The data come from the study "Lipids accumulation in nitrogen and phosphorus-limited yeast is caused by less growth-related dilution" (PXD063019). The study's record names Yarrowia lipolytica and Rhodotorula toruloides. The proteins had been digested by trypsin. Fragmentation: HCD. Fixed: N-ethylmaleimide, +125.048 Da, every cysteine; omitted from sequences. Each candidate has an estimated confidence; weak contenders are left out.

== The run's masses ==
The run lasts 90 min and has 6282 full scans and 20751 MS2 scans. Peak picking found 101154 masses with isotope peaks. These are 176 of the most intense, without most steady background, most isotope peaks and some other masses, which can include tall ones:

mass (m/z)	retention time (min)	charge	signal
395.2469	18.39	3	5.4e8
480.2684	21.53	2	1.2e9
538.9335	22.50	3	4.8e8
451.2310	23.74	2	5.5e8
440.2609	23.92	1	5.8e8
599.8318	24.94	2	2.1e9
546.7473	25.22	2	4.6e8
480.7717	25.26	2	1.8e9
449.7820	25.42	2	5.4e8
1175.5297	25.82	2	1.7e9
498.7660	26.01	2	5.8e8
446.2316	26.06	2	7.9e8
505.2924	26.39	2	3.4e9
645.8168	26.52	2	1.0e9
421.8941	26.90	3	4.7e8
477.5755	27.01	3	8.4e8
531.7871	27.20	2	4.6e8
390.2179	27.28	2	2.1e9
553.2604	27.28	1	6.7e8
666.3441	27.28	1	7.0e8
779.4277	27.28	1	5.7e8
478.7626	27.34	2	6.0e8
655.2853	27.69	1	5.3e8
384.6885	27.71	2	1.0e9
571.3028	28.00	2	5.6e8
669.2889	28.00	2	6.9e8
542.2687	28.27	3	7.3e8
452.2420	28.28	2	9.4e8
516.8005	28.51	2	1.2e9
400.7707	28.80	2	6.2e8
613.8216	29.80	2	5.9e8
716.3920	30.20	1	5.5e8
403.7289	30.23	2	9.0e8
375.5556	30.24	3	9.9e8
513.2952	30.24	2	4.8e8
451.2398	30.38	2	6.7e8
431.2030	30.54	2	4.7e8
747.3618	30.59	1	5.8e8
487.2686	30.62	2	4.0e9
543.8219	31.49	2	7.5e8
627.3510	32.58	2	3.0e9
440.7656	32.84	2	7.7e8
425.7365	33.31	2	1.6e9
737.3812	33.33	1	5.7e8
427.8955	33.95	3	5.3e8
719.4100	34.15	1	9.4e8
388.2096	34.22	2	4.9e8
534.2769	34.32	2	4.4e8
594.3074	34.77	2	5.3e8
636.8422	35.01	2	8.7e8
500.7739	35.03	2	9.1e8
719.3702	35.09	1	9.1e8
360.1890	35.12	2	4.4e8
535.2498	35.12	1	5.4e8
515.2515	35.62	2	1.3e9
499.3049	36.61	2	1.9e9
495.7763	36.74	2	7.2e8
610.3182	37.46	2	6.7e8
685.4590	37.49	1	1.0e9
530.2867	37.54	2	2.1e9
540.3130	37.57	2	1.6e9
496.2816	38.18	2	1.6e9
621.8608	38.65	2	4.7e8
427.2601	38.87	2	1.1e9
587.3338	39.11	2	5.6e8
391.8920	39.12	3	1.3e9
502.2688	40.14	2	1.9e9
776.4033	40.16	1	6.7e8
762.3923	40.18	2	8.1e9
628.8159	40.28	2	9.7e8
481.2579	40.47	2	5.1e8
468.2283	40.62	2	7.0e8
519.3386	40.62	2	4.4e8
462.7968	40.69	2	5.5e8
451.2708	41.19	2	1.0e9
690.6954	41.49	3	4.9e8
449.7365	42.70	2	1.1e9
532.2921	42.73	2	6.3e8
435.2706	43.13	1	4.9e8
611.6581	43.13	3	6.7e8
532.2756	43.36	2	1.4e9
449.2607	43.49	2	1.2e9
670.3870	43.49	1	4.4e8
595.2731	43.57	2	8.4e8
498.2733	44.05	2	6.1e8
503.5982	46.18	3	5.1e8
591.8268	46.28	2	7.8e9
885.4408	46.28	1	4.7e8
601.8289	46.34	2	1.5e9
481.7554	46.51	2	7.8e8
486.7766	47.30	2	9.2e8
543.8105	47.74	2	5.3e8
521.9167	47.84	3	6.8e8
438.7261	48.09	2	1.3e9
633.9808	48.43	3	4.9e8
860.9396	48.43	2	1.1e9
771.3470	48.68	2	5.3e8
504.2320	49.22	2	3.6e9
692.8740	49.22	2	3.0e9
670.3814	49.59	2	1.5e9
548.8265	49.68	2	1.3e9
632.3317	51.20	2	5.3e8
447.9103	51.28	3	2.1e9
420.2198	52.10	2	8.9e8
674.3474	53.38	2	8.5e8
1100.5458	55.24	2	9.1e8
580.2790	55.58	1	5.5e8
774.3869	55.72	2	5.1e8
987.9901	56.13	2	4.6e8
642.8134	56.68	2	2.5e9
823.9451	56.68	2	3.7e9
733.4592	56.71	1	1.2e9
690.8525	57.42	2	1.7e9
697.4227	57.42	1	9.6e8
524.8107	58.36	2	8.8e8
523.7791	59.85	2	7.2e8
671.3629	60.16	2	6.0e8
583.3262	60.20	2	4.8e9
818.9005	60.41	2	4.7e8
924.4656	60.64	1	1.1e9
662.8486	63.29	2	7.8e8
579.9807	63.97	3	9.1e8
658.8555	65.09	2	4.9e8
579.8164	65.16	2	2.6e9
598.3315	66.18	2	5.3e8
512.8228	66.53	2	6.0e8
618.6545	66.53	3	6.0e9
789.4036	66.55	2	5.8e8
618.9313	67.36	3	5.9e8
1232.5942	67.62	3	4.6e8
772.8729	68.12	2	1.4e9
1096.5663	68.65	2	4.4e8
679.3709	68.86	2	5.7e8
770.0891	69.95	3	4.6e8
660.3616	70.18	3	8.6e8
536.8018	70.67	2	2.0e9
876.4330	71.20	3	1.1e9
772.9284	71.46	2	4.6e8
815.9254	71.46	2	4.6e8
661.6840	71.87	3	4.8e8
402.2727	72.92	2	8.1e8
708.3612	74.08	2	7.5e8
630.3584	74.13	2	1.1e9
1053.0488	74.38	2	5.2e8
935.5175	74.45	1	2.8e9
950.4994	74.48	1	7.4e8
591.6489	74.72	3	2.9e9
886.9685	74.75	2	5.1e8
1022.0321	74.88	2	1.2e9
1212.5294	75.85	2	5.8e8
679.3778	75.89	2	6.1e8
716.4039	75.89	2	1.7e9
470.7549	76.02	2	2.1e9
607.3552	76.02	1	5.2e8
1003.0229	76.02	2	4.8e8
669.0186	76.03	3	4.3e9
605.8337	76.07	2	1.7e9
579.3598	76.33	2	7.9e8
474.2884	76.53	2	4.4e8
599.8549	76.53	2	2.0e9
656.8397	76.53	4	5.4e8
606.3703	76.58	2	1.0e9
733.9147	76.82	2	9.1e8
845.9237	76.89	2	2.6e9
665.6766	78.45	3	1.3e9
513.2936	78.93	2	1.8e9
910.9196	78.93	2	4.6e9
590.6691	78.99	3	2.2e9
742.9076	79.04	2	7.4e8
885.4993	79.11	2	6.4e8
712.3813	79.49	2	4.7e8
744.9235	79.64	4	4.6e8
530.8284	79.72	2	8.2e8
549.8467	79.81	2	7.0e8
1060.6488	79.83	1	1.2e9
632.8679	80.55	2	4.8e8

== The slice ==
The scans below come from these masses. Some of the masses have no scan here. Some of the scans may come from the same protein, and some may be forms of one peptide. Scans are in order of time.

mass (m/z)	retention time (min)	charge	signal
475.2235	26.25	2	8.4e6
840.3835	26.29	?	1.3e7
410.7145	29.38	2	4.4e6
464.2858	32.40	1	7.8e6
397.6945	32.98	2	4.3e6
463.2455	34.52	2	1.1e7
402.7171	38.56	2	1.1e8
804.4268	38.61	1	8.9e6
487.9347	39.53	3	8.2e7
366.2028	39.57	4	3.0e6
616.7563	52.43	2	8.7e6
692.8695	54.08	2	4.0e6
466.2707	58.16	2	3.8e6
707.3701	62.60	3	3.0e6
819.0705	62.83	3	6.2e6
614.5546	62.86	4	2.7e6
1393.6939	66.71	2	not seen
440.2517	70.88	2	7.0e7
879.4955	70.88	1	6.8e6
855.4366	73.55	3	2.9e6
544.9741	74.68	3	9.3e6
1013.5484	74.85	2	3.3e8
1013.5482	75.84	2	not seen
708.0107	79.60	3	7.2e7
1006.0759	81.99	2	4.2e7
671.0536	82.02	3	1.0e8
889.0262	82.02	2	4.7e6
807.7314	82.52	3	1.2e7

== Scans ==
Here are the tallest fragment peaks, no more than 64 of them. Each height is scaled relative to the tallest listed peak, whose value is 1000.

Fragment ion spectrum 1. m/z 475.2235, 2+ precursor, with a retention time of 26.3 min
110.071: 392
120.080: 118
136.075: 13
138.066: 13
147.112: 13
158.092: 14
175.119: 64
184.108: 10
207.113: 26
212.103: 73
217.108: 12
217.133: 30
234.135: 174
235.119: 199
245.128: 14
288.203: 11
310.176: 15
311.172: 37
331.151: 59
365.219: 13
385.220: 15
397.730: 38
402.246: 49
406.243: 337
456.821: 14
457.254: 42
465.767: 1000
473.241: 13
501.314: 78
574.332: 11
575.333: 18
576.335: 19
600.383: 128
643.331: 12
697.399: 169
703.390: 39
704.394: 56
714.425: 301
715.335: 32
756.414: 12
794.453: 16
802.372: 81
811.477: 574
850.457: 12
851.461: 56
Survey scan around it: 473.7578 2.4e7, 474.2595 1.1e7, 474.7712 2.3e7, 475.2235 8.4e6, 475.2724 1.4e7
Assignments:
ion	m/z
y1 +K	147.112
y2 +Y	310.176
y3 +Y	473.241
y5 +NQ	715.335
y6 +S	802.372
a2	207.113
imm(F)	120.080
imm(Y)	136.075
Proposed peptide: FSNQYYK (highly likely)
From: Peroxidase (FGENESH: predicted gene_14.50, A0A0K3CLV3)
Another precursor seems to contribute: HPNVVNLR/2 at m/z 474.77, with y1 175.119, b2 235.119, y2 288.203, y3 402.246, y4 501.314, y5 600.383, y6 714.425, y7 811.477

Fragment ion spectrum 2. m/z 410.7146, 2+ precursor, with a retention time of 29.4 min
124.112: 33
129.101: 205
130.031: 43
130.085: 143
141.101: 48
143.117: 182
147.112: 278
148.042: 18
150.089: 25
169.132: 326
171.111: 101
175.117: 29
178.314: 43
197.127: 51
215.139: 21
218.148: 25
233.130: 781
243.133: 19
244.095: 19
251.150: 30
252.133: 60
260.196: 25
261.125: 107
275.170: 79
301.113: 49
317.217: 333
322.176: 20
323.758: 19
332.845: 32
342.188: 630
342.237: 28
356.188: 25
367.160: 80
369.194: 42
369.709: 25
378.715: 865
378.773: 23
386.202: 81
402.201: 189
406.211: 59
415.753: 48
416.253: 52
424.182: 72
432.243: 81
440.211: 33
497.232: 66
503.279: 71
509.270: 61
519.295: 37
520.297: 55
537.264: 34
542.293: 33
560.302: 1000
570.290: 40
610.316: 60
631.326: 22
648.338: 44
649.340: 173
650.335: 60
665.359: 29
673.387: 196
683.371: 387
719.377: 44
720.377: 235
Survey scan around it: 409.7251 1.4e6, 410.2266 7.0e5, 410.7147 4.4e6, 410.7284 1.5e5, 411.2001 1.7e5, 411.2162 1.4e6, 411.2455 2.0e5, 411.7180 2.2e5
Assignments:
ion	m/z
y1 +K	147.112
y2 +L	260.196
y3 +G	317.217
y4 +D	432.243
y5 +A	503.279
y6 +G	560.302
y7 +L	673.387
b2 +M(ox)L	261.125
y1-H2O	129.101
y1-NH3	130.085
y6-H2O	542.293
b2-CH4SO	197.127
b5-CH4SO	440.211
b6-CH4SO	497.232
b7-CH4SO	610.316
a2	233.130
p-CH4SO++	378.715
p-NH3++	402.201
internal GADG	301.113
Proposed peptide: M(ox)LGADGLK (almost certain)
From: glycine dehydrogenase (aminomethyl-transferring) (AAT19DRAFT_10205, A0A2T0A010)
Another precursor seems to contribute: VAEIMGAK/2 at m/z 409.72, with b2 171.111, y2 218.148, y3 275.170, y4 406.211, y5 519.295, y6 648.338, y7 719.377

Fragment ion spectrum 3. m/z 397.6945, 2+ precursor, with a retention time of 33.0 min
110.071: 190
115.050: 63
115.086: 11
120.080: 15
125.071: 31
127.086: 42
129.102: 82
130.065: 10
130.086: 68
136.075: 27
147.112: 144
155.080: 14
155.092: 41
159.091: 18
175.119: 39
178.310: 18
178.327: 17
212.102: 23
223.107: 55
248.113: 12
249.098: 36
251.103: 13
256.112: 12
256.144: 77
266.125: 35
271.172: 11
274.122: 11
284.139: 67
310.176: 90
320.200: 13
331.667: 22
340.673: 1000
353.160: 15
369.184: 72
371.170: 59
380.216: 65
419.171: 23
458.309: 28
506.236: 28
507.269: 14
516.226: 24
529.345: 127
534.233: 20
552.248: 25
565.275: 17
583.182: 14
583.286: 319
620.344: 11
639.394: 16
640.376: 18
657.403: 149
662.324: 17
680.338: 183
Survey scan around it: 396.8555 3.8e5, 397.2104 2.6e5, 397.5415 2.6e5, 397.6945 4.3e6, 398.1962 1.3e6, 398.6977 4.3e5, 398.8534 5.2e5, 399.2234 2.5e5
Assignments:
ion	m/z
y1 +K	147.112
y2 +Y	310.176
y4 +WS	583.286
y5 +P	680.338
y5++	340.673
y6++ +G	369.184
b2 +GG	115.050
b3 +P	212.102
y1-H2O	129.102
y1-NH3	130.086
y4-H2O	565.275
y5-H2O	662.324
y5-H2O++	331.667
internal GP-CO	127.086
internal GP	155.080
internal SY-CO	223.107
internal SY	251.103
internal PW-CO	256.144
internal PW	284.139
internal PWS-H2O	353.160
internal PWS	371.170
internal PWSY	534.233
imm(Y)	136.075
imm(W)	159.091
Proposed peptide: GGPWSYK (more likely than not)
From: non-specific serine/threonine protein kinase (FGENESH: predicted gene_13.264, A0A0K3CNL3), if the peptide is right

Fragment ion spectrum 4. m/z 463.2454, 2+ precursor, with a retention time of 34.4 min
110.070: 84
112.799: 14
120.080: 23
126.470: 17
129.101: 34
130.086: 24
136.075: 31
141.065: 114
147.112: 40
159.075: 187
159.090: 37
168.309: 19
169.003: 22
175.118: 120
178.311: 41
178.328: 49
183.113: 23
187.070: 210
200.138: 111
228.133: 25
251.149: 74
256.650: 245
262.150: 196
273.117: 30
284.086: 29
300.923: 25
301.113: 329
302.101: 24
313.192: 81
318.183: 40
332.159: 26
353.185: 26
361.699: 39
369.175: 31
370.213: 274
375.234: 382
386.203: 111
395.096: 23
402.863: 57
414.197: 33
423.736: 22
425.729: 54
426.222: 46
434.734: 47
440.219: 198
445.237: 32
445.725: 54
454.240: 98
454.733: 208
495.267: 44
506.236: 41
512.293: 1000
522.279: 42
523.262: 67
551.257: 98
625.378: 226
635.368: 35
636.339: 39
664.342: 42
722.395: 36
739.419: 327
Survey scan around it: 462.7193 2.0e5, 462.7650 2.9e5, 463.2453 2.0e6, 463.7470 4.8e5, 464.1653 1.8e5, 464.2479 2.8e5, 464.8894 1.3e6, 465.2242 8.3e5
Assignments:
ion	m/z
y1 +R	175.118
y2 +S	262.150
y3 +L	375.234
y4 +H	512.293
y4++	256.650
y5 +I	625.378
y5++	313.192
y6 +N	739.419
y6++	370.213
y7++ +E	434.734
b2 +GE	187.070
b3 +N	301.113
b4 +I	414.197
b5 +H	551.257
b6 +L	664.342
y4-NH3	495.267
y6-NH3	722.395
y6-NH3++	361.699
y7-H2O++	425.729
y7-NH3++	426.222
b3-NH3	284.086
a2	159.075
a3	273.117
a4	386.203
a5	523.262
p-H2O++	454.240
p-NH3++	454.733
internal NI-CO	200.138
internal NI	228.133
internal IH	251.149
imm(H)	110.070
Proposed peptide: GENIHLSR (almost certain)
From: Elongation factor Ts, mitochondrial (FGENESH: predicted gene_17.84, A0A0K3CS77)

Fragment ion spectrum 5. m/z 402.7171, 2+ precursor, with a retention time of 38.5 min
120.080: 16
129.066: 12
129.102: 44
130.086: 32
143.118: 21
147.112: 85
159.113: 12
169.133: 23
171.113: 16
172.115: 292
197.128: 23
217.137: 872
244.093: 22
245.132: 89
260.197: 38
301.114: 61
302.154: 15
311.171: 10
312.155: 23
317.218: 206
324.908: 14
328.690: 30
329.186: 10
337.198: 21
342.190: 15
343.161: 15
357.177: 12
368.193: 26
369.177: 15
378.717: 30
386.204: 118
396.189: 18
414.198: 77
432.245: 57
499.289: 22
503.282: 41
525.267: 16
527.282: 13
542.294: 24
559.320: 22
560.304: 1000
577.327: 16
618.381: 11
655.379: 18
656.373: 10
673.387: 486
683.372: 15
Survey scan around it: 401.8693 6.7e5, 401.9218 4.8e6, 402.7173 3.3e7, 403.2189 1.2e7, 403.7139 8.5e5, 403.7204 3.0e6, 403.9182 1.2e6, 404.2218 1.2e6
Relative to scan 2, this peptide measures about 16.00 Da lighter. The peaks in common include that scan's y1, y2, y3, y4, y5, y6 and y7. Shifted by that mass: scan 2's b2 to 245.132.
Assignments:
ion	m/z
y1 +K	147.112
y2 +L	260.197
y3 +G	317.218
y4 +D	432.245
y5 +A	503.282
y6 +G	560.304
y7 +L	673.387
y7++	337.198
b2 +ML	245.132
b3 +G	302.154
y1-H2O	129.102
y1-NH3	130.086
y6-H2O	542.294
y7-H2O	655.379
a2	217.137
internal GA	129.066
internal LG-CO	143.118
internal LG	171.113
internal GAD	244.093
internal GADG	301.114
internal LGAD	357.177
Proposed peptide: MLGADGLK (almost certain)
From: glycine dehydrogenase (aminomethyl-transferring) (AAT19DRAFT_10205, A0A2T0A010)

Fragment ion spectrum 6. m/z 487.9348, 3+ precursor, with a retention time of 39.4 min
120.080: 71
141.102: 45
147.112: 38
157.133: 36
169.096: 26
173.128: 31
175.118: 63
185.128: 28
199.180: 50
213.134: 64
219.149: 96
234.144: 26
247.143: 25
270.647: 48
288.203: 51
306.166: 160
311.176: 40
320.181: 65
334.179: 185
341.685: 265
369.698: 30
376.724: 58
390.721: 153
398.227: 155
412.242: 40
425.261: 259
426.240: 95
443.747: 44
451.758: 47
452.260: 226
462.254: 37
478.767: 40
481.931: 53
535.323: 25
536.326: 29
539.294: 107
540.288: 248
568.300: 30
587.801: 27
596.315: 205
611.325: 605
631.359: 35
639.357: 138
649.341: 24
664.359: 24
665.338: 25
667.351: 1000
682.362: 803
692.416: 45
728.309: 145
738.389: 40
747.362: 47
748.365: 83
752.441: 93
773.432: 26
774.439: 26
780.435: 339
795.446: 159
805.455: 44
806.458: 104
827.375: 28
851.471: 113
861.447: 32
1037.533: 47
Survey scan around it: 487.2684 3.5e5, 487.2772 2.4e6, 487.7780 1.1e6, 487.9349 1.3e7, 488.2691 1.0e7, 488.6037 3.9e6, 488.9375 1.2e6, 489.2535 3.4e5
Assignments:
ion	m/z
y1 +R	175.118
y2 +L	288.203
y3 +H	425.261
y3++	213.134
y4 +D	540.288
y4++	270.647
y5 +A	611.325
y5++	306.166
y6 +A	682.362
y6++	341.685
y7 +L	795.446
y7++	398.227
y9++ +GA	462.254
y11++ +PD	568.300
b5	539.294
b6 +G	596.315
b7 +A	667.351
b7++	334.179
b8 +L	780.435
b8++	390.721
b9 +A	851.471
b9++	426.240
b11 +AD	1037.533
b12++ +H	587.801
y6-NH3	665.338
b7-H2O	649.341
a7	639.357
a8	752.441
p-H2O+++	481.931
internal AL-CO	157.133
internal AL	185.128
Proposed peptide: GRLPDGALAADHLR (almost certain)
From: Peroxidase (FGENESH: predicted gene_14.50, A0A0K3CLV3)

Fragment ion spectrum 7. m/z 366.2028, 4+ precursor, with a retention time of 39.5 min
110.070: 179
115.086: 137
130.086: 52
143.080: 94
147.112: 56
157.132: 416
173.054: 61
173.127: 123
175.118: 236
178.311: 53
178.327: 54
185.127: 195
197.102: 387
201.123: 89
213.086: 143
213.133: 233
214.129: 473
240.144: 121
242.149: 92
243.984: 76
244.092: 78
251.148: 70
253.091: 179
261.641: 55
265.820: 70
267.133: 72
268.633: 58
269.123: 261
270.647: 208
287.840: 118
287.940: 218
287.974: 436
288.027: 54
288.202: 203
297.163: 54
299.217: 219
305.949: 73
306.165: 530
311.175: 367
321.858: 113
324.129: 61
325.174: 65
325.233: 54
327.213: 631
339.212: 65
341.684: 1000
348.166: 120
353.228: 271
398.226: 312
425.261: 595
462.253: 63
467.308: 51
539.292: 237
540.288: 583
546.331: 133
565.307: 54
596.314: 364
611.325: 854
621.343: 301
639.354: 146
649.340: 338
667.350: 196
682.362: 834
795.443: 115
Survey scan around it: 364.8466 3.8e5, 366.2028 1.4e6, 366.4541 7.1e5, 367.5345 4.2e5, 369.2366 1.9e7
Same neutral mass as scan 6, in a different charge state and at about the same time. Shared peaks include that scan's y4++, y5, y5++, y6, y6++, y7, y7++ and y9++.
Assignments:
ion	m/z
y1 +R	175.118
y2 +L	288.202
y3 +H	425.261
y3++	213.133
y4 +D	540.288
y4++	270.647
y5 +A	611.325
y5++	306.165
y6 +A	682.362
y6++	341.684
y7 +L	795.443
y7++	398.226
y7+++	265.820
y9++ +GA	462.253
b2 +GR	214.129
b3 +L	327.213
b5 +PD	539.292
b6 +G	596.314
b7 +A	667.350
y5-H2O++	297.163
b2-NH3	197.102
b7-H2O	649.340
b7-H2O++	325.174
a3	299.217
a7	639.354
internal AA-CO	115.086
internal AA	143.080
internal AL-CO	157.132
internal DG	173.054
internal AL	185.127
internal PD	213.086
internal GAL	242.149
internal DGA	244.092
internal HL	251.148
internal DH	253.091
internal ADH	324.129
imm(H)	110.070
Proposed peptide: GRLPDGALAADHLR (almost certain)
From: Peroxidase (FGENESH: predicted gene_14.50, A0A0K3CLV3)

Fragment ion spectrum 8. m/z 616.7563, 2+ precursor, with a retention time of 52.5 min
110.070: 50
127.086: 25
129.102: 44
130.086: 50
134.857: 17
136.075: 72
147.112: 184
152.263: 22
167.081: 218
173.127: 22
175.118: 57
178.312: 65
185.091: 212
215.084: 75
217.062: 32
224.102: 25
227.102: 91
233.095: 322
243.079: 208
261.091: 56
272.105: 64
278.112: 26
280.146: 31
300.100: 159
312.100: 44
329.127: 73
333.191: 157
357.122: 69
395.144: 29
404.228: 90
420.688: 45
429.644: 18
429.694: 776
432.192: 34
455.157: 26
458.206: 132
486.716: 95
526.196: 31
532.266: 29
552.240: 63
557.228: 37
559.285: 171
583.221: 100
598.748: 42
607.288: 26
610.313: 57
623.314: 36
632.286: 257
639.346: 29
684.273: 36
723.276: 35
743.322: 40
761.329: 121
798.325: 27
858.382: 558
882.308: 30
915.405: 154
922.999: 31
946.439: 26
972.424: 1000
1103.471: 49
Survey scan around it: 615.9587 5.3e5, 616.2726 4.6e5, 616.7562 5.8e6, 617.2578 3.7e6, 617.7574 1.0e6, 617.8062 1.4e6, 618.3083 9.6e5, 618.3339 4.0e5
Assignments:
ion	m/z
y1 +K	147.112
y2 +W	333.191
y3 +A	404.228
y4 +C	632.286
y5 +E	761.329
y6 +P	858.382
y6++	429.694
y7 +G	915.405
y7++	458.206
y8 +G	972.424
y8++	486.716
y9 +M	1103.471
y9++	552.240
b2 +EM	261.091
y1-H2O	129.102
y1-NH3	130.086
y5-H2O	743.322
y6-H2O++	420.688
b2-H2O	243.079
b3-H2O	300.100
b4-H2O	357.122
b6-H2O	583.221
b8-H2O	882.308
a2	233.095
internal PE	227.102
internal PEC	455.157
internal PECA	526.196
Proposed peptide: EMGGPECAWK (almost certain)
From: Peroxidase (FGENESH: predicted gene_14.50, A0A0K3CLV3)

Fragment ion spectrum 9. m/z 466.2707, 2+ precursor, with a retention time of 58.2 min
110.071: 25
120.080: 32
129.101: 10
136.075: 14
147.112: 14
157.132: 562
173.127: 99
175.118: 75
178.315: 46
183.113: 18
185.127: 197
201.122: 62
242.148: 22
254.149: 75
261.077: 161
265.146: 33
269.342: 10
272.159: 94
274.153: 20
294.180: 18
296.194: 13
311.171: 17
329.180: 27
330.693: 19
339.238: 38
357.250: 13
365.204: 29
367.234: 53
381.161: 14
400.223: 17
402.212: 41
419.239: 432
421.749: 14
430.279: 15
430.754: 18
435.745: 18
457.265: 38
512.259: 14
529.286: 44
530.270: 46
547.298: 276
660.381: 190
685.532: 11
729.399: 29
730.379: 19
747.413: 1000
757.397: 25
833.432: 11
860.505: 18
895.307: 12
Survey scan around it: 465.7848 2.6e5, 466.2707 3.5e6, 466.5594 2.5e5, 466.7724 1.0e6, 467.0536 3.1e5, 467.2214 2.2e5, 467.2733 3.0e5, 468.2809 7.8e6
Assignments:
ion	m/z
y1 +R	175.118
y3 +PF	419.239
y4 +Q	547.298
y4++	274.153
y5 +L	660.381
y5++	330.693
y6 +S	747.413
y7 +L	860.505
y7++	430.754
b2 +AL	185.127
b3 +S	272.159
y3-NH3	402.212
y4-H2O	529.286
y4-NH3	530.270
y6-H2O	729.399
y6-NH3	730.379
y6-H2O++	365.204
y7-H2O++	421.749
b3-H2O	254.149
b4-H2O	367.234
a2	157.132
p-H2O++	457.265
internal LS-CO	173.127
internal LS-H2O	183.113
internal LS	201.122
internal LQ	242.148
internal SLQ-H2O	311.171
internal SLQ	329.180
imm(F)	120.080
Proposed peptide: ALSLQPFR (almost certain)
From: non-specific serine/threonine protein kinase (FGENESH: predicted gene_13.264, A0A0K3CNL3)

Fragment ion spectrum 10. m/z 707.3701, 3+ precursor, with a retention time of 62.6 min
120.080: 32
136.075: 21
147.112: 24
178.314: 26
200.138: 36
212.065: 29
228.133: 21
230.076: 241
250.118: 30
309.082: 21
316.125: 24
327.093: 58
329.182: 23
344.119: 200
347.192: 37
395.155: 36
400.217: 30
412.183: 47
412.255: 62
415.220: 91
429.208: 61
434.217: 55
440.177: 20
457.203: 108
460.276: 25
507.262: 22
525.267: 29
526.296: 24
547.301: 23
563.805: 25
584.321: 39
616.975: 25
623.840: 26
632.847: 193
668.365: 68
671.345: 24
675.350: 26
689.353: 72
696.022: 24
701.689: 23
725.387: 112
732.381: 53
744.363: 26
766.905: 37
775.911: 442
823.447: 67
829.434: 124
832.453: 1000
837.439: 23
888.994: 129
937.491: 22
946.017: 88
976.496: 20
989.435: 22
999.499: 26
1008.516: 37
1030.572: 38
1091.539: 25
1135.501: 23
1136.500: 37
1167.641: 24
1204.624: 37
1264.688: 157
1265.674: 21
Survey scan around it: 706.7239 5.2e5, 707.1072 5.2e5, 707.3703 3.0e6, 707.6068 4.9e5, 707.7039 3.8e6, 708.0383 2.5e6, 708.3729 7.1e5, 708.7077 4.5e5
Assignments:
ion	m/z
y1 +K	147.112
y3 +AE	347.192
y4 +L	460.276
y9	1030.572
y10 +H	1167.641
y10++	584.321
y11 +P	1264.688
y11++	632.847
y12++ +A	668.365
y13++ +N	725.387
y14++ +T	775.911
y15++ +I	832.453
y16++ +I	888.994
y17++ +N	946.017
b2 +DN	230.076
b3 +N	344.119
b4 +I	457.203
y3-H2O	329.182
y11-H2O++	623.840
y14-H2O++	766.905
y15-H2O++	823.447
b2-H2O	212.065
b3-NH3	327.093
b4-NH3	440.177
a3	316.125
a4	429.208
p-NH3+++	701.689
internal NI-CO	200.138
internal NI	228.133
internal ITNA	400.217
Proposed peptide: DNNIITNAPHTQQ(deam)VLLAEK (about even); DNNIITNAPHTQ(deam)QVLLAEK (about even)
The site of the modification is ambiguous.
From: glycine dehydrogenase (aminomethyl-transferring) (AAT19DRAFT_10205, A0A2T0A010)

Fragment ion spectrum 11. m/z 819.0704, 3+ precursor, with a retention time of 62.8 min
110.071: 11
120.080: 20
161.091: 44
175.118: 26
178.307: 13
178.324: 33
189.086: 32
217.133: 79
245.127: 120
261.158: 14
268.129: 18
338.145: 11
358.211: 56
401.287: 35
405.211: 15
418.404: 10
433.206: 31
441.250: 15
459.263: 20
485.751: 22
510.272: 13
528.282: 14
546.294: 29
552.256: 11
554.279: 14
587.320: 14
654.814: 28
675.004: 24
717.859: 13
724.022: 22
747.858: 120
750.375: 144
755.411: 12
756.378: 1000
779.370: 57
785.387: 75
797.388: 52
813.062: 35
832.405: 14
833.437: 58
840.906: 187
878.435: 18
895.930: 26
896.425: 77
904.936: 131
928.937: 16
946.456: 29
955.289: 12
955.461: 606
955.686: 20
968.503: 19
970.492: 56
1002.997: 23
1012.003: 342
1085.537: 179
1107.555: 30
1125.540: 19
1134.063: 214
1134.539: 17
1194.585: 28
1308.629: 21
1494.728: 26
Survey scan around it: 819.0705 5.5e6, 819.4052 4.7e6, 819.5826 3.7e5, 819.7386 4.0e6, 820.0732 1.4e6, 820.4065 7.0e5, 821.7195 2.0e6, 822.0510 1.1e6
Assignments:
ion	m/z
y1 +R	175.118
y3 +LI	401.287
y7	833.437
y8 +H	970.492
y8++	485.751
y9 +H	1107.555
y9++	554.279
y10 +S	1194.585
y11 +N	1308.629
y11++	654.814
y12++ +W	747.858
y13++ +V	797.388
y14++ +S	840.906
y15++ +Q	904.936
y16++ +T	955.461
y17++ +L	1012.003
y18++ +F	1085.537
y18+++	724.022
y19++ +P	1134.063
y19+++	756.378
y20+++ +S	785.387
b2 +TS	189.086
b4 +PF	433.206
b5 +L	546.294
y15-H2O++	895.930
y15-NH3++	896.425
y16-H2O++	946.456
y17-H2O++	1002.997
y19-NH3++	1125.540
b3-H2O	268.129
b5-H2O	528.282
a2	161.091
a4	405.211
p-H2O+++	813.062
internal PF-CO	217.133
internal PF	245.127
internal FL	261.158
internal PFL	358.211
internal PFLT	459.263
internal PFLTQ	587.320
imm(H)	110.071
imm(F)	120.080
Proposed peptide: TSPFLTQSVWNSHHSETDLIR (almost certain)
From: glycine dehydrogenase (aminomethyl-transferring) (AAT19DRAFT_10205, A0A2T0A010)

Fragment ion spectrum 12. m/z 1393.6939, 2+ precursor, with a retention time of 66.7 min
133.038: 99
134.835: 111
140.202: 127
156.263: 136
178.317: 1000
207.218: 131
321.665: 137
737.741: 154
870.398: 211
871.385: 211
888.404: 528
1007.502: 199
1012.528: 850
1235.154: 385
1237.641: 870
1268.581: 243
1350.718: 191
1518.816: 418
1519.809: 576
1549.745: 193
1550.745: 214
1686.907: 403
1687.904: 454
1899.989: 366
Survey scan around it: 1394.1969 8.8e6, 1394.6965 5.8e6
Assignments:
ion	m/z
y10	1012.528
y12 +PQ	1237.641
y13 +L	1350.718
y15 +PA	1518.816
y17 +PA	1686.907
b10	888.404
b14	1268.581
b17 +PAL	1549.745
b10-H2O	870.398
b10-NH3	871.385
y15 13C	1519.809
b17 13C	1550.745
y17 13C	1687.904
Proposed peptide: SSGSPASSLNPDPAPALPQPPTVAEEAAK (about even)
From: non-specific serine/threonine protein kinase (FGENESH: predicted gene_13.264, A0A0K3CNL3), if the peptide is right

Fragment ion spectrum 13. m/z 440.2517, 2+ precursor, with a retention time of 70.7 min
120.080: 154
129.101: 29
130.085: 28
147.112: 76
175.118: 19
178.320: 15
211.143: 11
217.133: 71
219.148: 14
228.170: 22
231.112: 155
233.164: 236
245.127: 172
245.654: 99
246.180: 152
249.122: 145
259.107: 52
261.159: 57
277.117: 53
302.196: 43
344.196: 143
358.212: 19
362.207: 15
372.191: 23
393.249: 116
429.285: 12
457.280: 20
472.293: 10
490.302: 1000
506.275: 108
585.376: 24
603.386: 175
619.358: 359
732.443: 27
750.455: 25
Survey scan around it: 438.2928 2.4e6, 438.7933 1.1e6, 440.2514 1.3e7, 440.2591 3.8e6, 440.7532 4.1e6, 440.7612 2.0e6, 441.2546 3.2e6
Assignments:
ion	m/z
y1 +K	147.112
y2 +V	246.180
y3 +F	393.249
y4 +P	490.302
y4++	245.654
y5 +L	603.386
y5++	302.196
y6 +F	750.455
b2 +EF	277.117
y1-H2O	129.101
y1-NH3	130.085
y2-H2O	228.170
y4-H2O	472.293
b2-H2O	259.107
b3-H2O	372.191
a2	249.122
a3	362.207
internal LP	211.143
internal PF-CO	217.133
internal FL-CO	233.164
internal PF	245.127
internal FL	261.159
internal PFV	344.196
internal FLP	358.212
internal LPFV	457.280
imm(F)	120.080
Proposed peptide: EFLPFVK (almost certain)
From: Peroxidase (FGENESH: predicted gene_14.50, A0A0K3CLV3)

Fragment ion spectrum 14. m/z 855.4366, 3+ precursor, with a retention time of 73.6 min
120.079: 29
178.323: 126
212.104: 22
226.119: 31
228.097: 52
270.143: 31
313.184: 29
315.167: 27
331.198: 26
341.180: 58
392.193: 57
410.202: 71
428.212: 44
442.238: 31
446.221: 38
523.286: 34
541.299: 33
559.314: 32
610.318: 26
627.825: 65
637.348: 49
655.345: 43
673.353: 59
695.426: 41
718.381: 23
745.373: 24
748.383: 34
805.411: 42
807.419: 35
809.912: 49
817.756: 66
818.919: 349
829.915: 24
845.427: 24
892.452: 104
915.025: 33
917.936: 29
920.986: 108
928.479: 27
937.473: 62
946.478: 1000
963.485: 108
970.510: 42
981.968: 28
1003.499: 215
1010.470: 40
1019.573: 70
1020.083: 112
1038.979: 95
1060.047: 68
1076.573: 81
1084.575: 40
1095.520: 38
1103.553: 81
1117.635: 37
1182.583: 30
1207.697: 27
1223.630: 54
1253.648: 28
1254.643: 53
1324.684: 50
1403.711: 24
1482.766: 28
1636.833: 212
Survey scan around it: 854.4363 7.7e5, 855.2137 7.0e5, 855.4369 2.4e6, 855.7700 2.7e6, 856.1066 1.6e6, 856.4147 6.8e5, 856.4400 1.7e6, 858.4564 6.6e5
Assignments:
ion	m/z
y4	442.238
y6 +YL	718.381
y7 +S	805.411
y8 +S	892.452
y9 +A	963.485
y10 +L	1076.573
y11 +F	1223.630
y12 +T	1324.684
y14 +SA	1482.766
y16 +PG	1636.833
y16++	818.919
y19++ +PSA	946.478
y20++ +N	1003.499
y21++ +L	1060.047
y22++ +S	1103.553
b5	446.221
b6 +L	559.314
b7 +N	673.353
b10 +PSA	928.479
y16-H2O++	809.912
y17-H2O++	845.427
y19-H2O++	937.473
b3-H2O	228.097
b4-H2O	341.180
b5-H2O	428.212
b6-H2O	541.299
b7-H2O	655.345
internal NP	212.104
internal APG	226.119
internal SLN	315.167
internal PSAPG	410.202
imm(F)	120.079
Proposed peptide: ASSISLNPSAPGSATFLASSYLHASK (more likely than not); ASSISINPSAPGSATFLASSYLHASK (less likely)
I/L variants: identical fragment masses.
From: Elongation factor Ts, mitochondrial (FGENESH: predicted gene_17.84, A0A0K3CS77)

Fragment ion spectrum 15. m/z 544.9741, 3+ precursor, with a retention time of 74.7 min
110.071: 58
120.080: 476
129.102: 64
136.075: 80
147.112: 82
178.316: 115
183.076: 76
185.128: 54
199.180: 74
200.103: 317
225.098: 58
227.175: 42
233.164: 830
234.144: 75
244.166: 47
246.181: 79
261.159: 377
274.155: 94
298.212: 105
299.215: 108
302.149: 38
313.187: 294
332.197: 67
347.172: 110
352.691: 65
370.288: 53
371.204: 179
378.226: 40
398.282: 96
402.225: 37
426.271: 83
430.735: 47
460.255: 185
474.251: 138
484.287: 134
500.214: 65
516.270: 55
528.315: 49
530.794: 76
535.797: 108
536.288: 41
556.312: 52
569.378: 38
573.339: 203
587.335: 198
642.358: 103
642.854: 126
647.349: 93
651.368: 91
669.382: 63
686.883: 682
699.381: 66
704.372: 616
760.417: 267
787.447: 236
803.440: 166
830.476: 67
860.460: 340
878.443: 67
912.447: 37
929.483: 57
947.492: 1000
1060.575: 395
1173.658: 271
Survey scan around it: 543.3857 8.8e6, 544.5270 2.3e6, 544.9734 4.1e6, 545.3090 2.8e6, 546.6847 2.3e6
Assignments:
ion	m/z
y1 +K	147.112
y2 +S	234.144
y3 +H	371.204
y4 +L	484.287
y5 +Y	647.349
y6 +G	704.372
y6++	352.691
y7 +V	803.440
y7++	402.225
y8 +G	860.460
y8++	430.735
y9 +S	947.492
y9++	474.251
y10 +I	1060.575
y10++	530.794
y11 +L	1173.658
y11++	587.335
y12++ +Q	651.368
y13++ +A	686.883
y14++ +F	760.417
b2 +LF	261.159
b3 +A	332.197
b4 +Q	460.255
b5 +L	573.339
b8 +ISG	830.476
y1-H2O	129.102
y9-H2O	929.483
y12-H2O++	642.358
y12-NH3++	642.854
b5-NH3	556.312
a2	233.164
internal LI-CO	199.180
internal AQ	200.103
internal HS	225.098
internal LI	227.175
internal AQL	313.187
internal FAQ	347.172
internal AQLI	426.271
imm(H)	110.071
imm(F)	120.080
imm(Y)	136.075
Proposed peptide: LFAQLISGVGYLHSK (almost certain)
From: non-specific serine/threonine protein kinase (FGENESH: predicted gene_13.264, A0A0K3CNL3)

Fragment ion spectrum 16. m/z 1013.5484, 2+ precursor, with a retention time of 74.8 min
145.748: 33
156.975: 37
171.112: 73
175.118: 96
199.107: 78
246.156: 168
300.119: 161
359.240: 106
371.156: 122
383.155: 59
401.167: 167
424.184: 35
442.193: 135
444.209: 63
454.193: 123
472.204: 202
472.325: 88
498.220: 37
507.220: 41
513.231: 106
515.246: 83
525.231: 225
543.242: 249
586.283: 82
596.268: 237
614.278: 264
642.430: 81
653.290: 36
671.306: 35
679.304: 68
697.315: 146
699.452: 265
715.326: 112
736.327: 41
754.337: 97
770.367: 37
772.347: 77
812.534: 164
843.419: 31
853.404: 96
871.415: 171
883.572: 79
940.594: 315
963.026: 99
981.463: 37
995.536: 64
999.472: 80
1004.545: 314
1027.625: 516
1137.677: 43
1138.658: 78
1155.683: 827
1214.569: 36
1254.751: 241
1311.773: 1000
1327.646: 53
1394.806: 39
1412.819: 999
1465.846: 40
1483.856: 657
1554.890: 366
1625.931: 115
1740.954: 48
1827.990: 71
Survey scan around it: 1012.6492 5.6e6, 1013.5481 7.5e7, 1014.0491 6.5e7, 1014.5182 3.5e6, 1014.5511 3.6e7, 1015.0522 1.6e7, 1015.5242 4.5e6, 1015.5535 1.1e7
Assignments:
ion	m/z
y1 +R	175.118
y2 +A	246.156
y3 +I	359.240
y4 +L	472.325
y6 +GL	642.430
y7 +G	699.452
y8 +L	812.534
y9 +A	883.572
y10 +G	940.594
y11 +S	1027.625
y12 +Q	1155.683
y13 +V	1254.751
y14 +G	1311.773
y15 +T	1412.819
y16 +A	1483.856
y17 +A	1554.890
y18 +A	1625.931
y19 +D	1740.954
y20 +S	1827.990
y21++ +P	963.026
b2 +TP	199.107
b4 +SD	401.167
b5 +A	472.204
b6 +A	543.242
b7 +A	614.278
b8 +T	715.326
b9 +G	772.347
b10 +V	871.415
b11 +Q	999.472
b14 +SGA	1214.569
b15 +L	1327.646
y12-H2O	1137.677
y12-NH3	1138.658
y15-H2O	1394.806
y16-H2O	1465.846
b4-H2O	383.155
b5-H2O	454.193
b6-H2O	525.231
b7-H2O	596.268
b8-H2O	697.315
b9-H2O	754.337
b10-H2O	853.404
b11-H2O	981.463
a2	171.112
a5	444.209
a6	515.246
a7	586.283
a10	843.419
p-H2O++	1004.545
internal PSD	300.119
internal PSDA	371.156
internal PSDAA	442.193
internal PSDAAA	513.231
Proposed peptide: TPSDAAATGVQSGALGGLLIAR (almost certain)
From: Elongation factor Ts, mitochondrial (FGENESH: predicted gene_17.84, A0A0K3CS77)

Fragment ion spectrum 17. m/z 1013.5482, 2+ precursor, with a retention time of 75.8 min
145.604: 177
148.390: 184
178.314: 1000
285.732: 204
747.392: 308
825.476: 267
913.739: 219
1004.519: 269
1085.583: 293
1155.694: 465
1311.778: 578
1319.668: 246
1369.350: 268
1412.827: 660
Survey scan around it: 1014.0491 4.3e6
The same precursor as scan 16. The peaks in common include that scan's y12, y14 and y15.
Assignments:
ion	m/z
y12	1155.694
y14 +GV	1311.778
y15 +T	1412.827
Proposed peptide: TPSDAAATGVQSGALGGLLIAR (about even)
From: Elongation factor Ts, mitochondrial (FGENESH: predicted gene_17.84, A0A0K3CS77), if the peptide is right

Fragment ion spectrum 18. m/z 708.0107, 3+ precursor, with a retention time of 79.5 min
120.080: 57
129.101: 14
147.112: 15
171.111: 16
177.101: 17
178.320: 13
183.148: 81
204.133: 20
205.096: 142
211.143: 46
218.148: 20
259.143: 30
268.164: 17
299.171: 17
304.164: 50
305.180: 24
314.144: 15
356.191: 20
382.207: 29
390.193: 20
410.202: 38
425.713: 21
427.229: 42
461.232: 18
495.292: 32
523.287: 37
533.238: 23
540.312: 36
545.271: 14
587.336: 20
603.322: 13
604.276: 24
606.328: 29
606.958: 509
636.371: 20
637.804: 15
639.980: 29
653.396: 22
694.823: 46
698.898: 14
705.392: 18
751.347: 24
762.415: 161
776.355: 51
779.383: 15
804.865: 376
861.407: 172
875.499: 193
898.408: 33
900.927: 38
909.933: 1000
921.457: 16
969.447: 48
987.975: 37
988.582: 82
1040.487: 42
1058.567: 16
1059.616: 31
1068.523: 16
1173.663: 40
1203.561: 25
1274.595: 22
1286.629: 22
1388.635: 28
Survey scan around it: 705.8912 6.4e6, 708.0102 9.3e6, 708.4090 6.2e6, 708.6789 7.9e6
Assignments:
ion	m/z
y1 +K	147.112
y2 +G	204.133
y3 +T	305.180
y4 +C	533.238
y5 +A	604.276
y6 +F	751.347
y7 +F	898.408
y8 +A	969.447
y9 +A	1040.487
y11 +PH	1274.595
y11++	637.804
y13 +GG	1388.635
y13++	694.823
y14++ +Y	776.355
y15++ +G	804.865
y16++ +L	861.407
y17++ +P	909.933
y17+++	606.958
y18+++ +V	639.980
y19++ +G	987.975
b2 +FG	205.096
b3 +V	304.164
y1-H2O	129.101
y17-H2O++	900.927
a2	177.101
internal LG	171.111
internal PL-CO	183.148
internal PL	211.143
internal PLG	268.164
internal PLGYGG	545.271
imm(F)	120.080
Proposed peptide: FGVPLGYGGPHAAFFACTGK (almost certain)
From: glycine dehydrogenase (aminomethyl-transferring) (AAT19DRAFT_10205, A0A2T0A010)

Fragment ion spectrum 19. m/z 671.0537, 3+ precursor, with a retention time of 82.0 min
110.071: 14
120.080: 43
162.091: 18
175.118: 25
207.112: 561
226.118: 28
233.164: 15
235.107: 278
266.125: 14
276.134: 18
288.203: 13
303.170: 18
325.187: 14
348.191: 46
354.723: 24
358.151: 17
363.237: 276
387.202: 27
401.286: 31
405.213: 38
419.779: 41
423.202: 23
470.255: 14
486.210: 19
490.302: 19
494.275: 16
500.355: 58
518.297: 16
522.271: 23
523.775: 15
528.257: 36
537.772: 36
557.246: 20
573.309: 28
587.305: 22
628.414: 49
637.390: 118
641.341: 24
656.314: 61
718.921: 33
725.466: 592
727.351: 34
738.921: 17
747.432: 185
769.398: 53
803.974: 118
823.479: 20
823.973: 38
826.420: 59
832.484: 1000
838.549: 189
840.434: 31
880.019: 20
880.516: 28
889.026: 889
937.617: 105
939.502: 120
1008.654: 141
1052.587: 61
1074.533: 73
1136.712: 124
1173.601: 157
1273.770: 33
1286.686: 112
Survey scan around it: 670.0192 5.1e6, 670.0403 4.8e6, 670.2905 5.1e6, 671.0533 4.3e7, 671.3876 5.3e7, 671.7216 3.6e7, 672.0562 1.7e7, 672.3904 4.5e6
Assignments:
ion	m/z
y1 +R	175.118
y2 +L	288.203
y3 +I	401.286
y4 +V	500.355
y5 +Q	628.414
y6 +P	725.466
y6++	363.237
y7 +L	838.549
y7++	419.779
y8 +V	937.617
y9 +A	1008.654
y10 +Q	1136.712
y11 +H	1273.770
y11++	637.390
y12++ +Y	718.921
y13++ +G	747.432
y14++ +L	803.974
y15++ +G	832.484
y16++ +I	889.026
b2 +SF	235.107
b3 +I	348.191
b4 +G	405.213
b5 +L	518.297
b10	1074.533
b10++	537.772
b11 +V	1173.601
b11++	587.305
b12 +L	1286.686
y6-NH3++	354.723
y13-NH3++	738.921
y15-NH3++	823.973
y16-NH3++	880.516
b4-H2O	387.202
a2	207.112
a5	490.302
internal PQ	226.118
internal HQ	266.125
internal PQV	325.187
internal GYH	358.151
internal GYHQ	486.210
imm(H)	110.071
imm(F)	120.080
Proposed peptide: SFIGLGYHQAVLPQVILR (almost certain)
From: glycine dehydrogenase (aminomethyl-transferring) (AAT19DRAFT_10205, A0A2T0A010)

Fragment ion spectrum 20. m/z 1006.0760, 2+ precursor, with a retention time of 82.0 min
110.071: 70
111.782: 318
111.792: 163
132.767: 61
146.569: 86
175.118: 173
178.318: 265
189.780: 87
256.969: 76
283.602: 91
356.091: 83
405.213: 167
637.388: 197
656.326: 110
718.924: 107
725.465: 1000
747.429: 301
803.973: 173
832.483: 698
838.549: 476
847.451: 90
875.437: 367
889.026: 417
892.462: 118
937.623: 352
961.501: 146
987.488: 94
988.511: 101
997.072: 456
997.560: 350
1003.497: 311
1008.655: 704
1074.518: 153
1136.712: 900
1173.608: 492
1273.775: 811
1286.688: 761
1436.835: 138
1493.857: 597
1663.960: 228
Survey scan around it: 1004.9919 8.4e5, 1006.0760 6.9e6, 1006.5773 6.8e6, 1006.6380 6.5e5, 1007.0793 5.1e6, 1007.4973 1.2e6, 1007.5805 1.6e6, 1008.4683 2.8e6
Same neutral mass as scan 19, in a different charge state and at about the same time. The peaks in common include scan 19's y10, y11, y11++, y12++, y13++, y14++, y15++ and y16++.
Assignments:
ion	m/z
y1 +R	175.118
y6	725.465
y7 +L	838.549
y8 +V	937.623
y9 +A	1008.655
y10 +Q	1136.712
y11 +H	1273.775
y11++	637.388
y12 +Y	1436.835
y12++	718.924
y13 +G	1493.857
y13++	747.429
y14++ +L	803.973
y15 +G	1663.960
y15++	832.483
y16++ +I	889.026
b4	405.213
b8	875.437
b9 +Q	1003.497
b11 +AV	1173.608
b12 +L	1286.688
p-H2O++	997.072
p-NH3++	997.560
imm(H)	110.071
Proposed peptide: SFIGLGYHQAVLPQVILR (almost certain)
From: glycine dehydrogenase (aminomethyl-transferring) (AAT19DRAFT_10205, A0A2T0A010)

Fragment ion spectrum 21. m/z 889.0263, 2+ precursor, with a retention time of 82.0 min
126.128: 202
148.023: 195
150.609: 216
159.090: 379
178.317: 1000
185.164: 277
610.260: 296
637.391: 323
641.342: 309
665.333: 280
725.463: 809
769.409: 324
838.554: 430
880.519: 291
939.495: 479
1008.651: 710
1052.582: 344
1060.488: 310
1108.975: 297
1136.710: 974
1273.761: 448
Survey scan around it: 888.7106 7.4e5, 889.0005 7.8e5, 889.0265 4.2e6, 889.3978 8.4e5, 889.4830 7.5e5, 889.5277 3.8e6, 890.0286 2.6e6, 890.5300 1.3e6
Compared with scan 20, this peptide measures about 234.10 Da lighter. Recurring here: that scan's y6, y7, y9, y10, y11 and y11++. Moved by the same mass: scan 20's b8 to 641.342 (b6 here), b9 to 769.409 (b7 here), b11 to 939.495 (b9 here), b12 to 1052.582 (b10 here).
Assignments:
ion	m/z
y6	725.463
y7 +L	838.554
y9 +AV	1008.651
y10 +Q	1136.710
y11 +H	1273.761
y11++	637.391
b6	641.342
b7 +Q	769.409
b9 +AV	939.495
b10 +L	1052.582
p-NH3++	880.519
Proposed peptide: IGLGYHQAVLPQVILR (highly likely)
From: glycine dehydrogenase (aminomethyl-transferring) (AAT19DRAFT_10205, A0A2T0A010)

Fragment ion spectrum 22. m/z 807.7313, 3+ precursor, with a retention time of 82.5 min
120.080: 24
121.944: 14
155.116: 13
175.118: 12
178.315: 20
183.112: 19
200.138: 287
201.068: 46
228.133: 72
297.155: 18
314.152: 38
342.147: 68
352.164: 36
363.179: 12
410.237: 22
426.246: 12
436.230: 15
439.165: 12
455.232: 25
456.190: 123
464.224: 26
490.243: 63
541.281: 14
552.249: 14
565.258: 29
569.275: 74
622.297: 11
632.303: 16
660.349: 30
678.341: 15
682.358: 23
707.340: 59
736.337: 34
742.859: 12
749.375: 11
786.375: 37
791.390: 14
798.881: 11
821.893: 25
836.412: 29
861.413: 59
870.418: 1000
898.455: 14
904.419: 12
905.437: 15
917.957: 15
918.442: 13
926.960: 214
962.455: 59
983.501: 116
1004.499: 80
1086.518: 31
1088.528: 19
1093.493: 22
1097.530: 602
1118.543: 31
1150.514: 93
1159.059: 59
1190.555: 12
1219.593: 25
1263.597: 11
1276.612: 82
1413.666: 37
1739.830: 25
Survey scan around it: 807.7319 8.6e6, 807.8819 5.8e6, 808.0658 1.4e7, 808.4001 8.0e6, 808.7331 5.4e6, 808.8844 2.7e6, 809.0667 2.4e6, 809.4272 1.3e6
Assignments:
ion	m/z
y1 +R	175.118
y3 +GM	363.179
y5 +MA	565.258
y6 +I	678.341
y7 +A	749.375
y8 +S	836.412
y10 +PA	1004.499
y11 +N	1118.543
y12 +T	1219.593
y13 +G	1276.612
y14 +H	1413.666
y14++	707.340
y15++ +A	742.859
y16++ +S	786.375
y17++ +A	821.893
y18 +P	1739.830
y18++	870.418
y19++ +I	926.960
y20++ +L	983.501
y21++ +C	1097.530
b2 +NI	228.133
b3 +C	456.190
b4 +L	569.275
b5 +I	682.358
y18-H2O++	861.413
y19-H2O++	917.957
y19-NH3++	918.442
y21-H2O++	1088.528
b3-NH3	439.165
b4-NH3	552.249
a2	200.138
a4	541.281
internal IC-CO	314.152
internal IC	342.147
internal ICL	455.232
internal PASAH	464.224
Proposed peptide: NICLIPASAHGTNPASAIMAGMR (almost certain)
From: glycine dehydrogenase (aminomethyl-transferring) (AAT19DRAFT_10205, A0A2T0A010)
Another precursor seems to contribute: FGFIGMGNMGLPM(ox)AR/2 at m/z 807.88, with b3 352.164, y4 490.243, y6 660.349, y7 791.390, y8 905.437, y9 962.455, y10 1093.493, y11 1150.514, y12 1263.597

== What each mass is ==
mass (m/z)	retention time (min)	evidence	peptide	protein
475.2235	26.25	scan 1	FSNQYYK	Peroxidase (A0A0K3CLV3)
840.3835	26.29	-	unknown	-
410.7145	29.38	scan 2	M(ox)LGADGLK	glycine dehydrogenase (aminomethyl-transferring) (A0A2T0A010)
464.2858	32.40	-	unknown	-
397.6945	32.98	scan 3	GGPWSYK (uncertain)	non-specific serine/threonine protein kinase (A0A0K3CNL3), if the peptide is right
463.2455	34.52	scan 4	GENIHLSR	Elongation factor Ts, mitochondrial (A0A0K3CS77)
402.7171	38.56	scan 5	MLGADGLK	glycine dehydrogenase (aminomethyl-transferring) (A0A2T0A010)
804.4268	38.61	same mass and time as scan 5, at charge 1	MLGADGLK	glycine dehydrogenase (aminomethyl-transferring) (A0A2T0A010)
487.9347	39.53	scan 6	GRLPDGALAADHLR	Peroxidase (A0A0K3CLV3)
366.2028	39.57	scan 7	GRLPDGALAADHLR	Peroxidase (A0A0K3CLV3)
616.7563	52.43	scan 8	EMGGPECAWK	Peroxidase (A0A0K3CLV3)
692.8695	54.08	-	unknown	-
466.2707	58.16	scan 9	ALSLQPFR	non-specific serine/threonine protein kinase (A0A0K3CNL3)
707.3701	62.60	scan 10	DNNIITNAPHTQQ(deam)VLLAEK (site uncertain)	glycine dehydrogenase (aminomethyl-transferring) (A0A2T0A010)
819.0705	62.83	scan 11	TSPFLTQSVWNSHHSETDLIR	glycine dehydrogenase (aminomethyl-transferring) (A0A2T0A010)
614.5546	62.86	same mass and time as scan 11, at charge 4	TSPFLTQSVWNSHHSETDLIR	glycine dehydrogenase (aminomethyl-transferring) (A0A2T0A010)
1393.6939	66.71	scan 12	SSGSPASSLNPDPAPALPQPPTVAEEAAK (uncertain)	non-specific serine/threonine protein kinase (A0A0K3CNL3), if the peptide is right
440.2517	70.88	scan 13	EFLPFVK	Peroxidase (A0A0K3CLV3)
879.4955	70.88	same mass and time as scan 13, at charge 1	EFLPFVK	Peroxidase (A0A0K3CLV3)
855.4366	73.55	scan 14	ASSISLNPSAPGSATFLASSYLHASK (I or L uncertain)	Elongation factor Ts, mitochondrial (A0A0K3CS77)
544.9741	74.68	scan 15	LFAQLISGVGYLHSK	non-specific serine/threonine protein kinase (A0A0K3CNL3)
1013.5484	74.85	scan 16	TPSDAAATGVQSGALGGLLIAR	Elongation factor Ts, mitochondrial (A0A0K3CS77)
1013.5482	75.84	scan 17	TPSDAAATGVQSGALGGLLIAR (uncertain)	Elongation factor Ts, mitochondrial (A0A0K3CS77), if the peptide is right
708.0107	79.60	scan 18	FGVPLGYGGPHAAFFACTGK	glycine dehydrogenase (aminomethyl-transferring) (A0A2T0A010)
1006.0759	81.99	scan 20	SFIGLGYHQAVLPQVILR	glycine dehydrogenase (aminomethyl-transferring) (A0A2T0A010)
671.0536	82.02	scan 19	SFIGLGYHQAVLPQVILR	glycine dehydrogenase (aminomethyl-transferring) (A0A2T0A010)
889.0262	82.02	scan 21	IGLGYHQAVLPQVILR	glycine dehydrogenase (aminomethyl-transferring) (A0A2T0A010)
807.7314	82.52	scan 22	NICLIPASAHGTNPASAIMAGMR	glycine dehydrogenase (aminomethyl-transferring) (A0A2T0A010)

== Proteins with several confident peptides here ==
- Scans 1, 6, 7, 8 and 13: 4 peptides of Peroxidase (FGENESH: predicted gene_14.50, A0A0K3CLV3). These scans cover residues 116-125, 141-154, 197-203 and 244-250 of its 1467 residues.
- Scans 2, 5, 10, 11, 18, 19, 20, 21 and 22: 7 peptides of glycine dehydrogenase (aminomethyl-transferring) (AAT19DRAFT_10205, A0A2T0A010). These scans cover residues 139-156, 336-355, 568-588, 694-716, 869-876 and 990-1008 of its 1061 residues.
- Scans 4, 14 and 16: 3 peptides of Elongation factor Ts, mitochondrial (FGENESH: predicted gene_17.84, A0A0K3CS77). These scans cover residues 211-266 of its 645 residues. Scan 17 may belong here too.
- Scans 9 and 15: 2 peptides of non-specific serine/threonine protein kinase (FGENESH: predicted gene_13.264, A0A0K3CNL3). These scans cover residues 349-363 and 1060-1067 of its 1521 residues. Scans 3 and 12 may belong here too.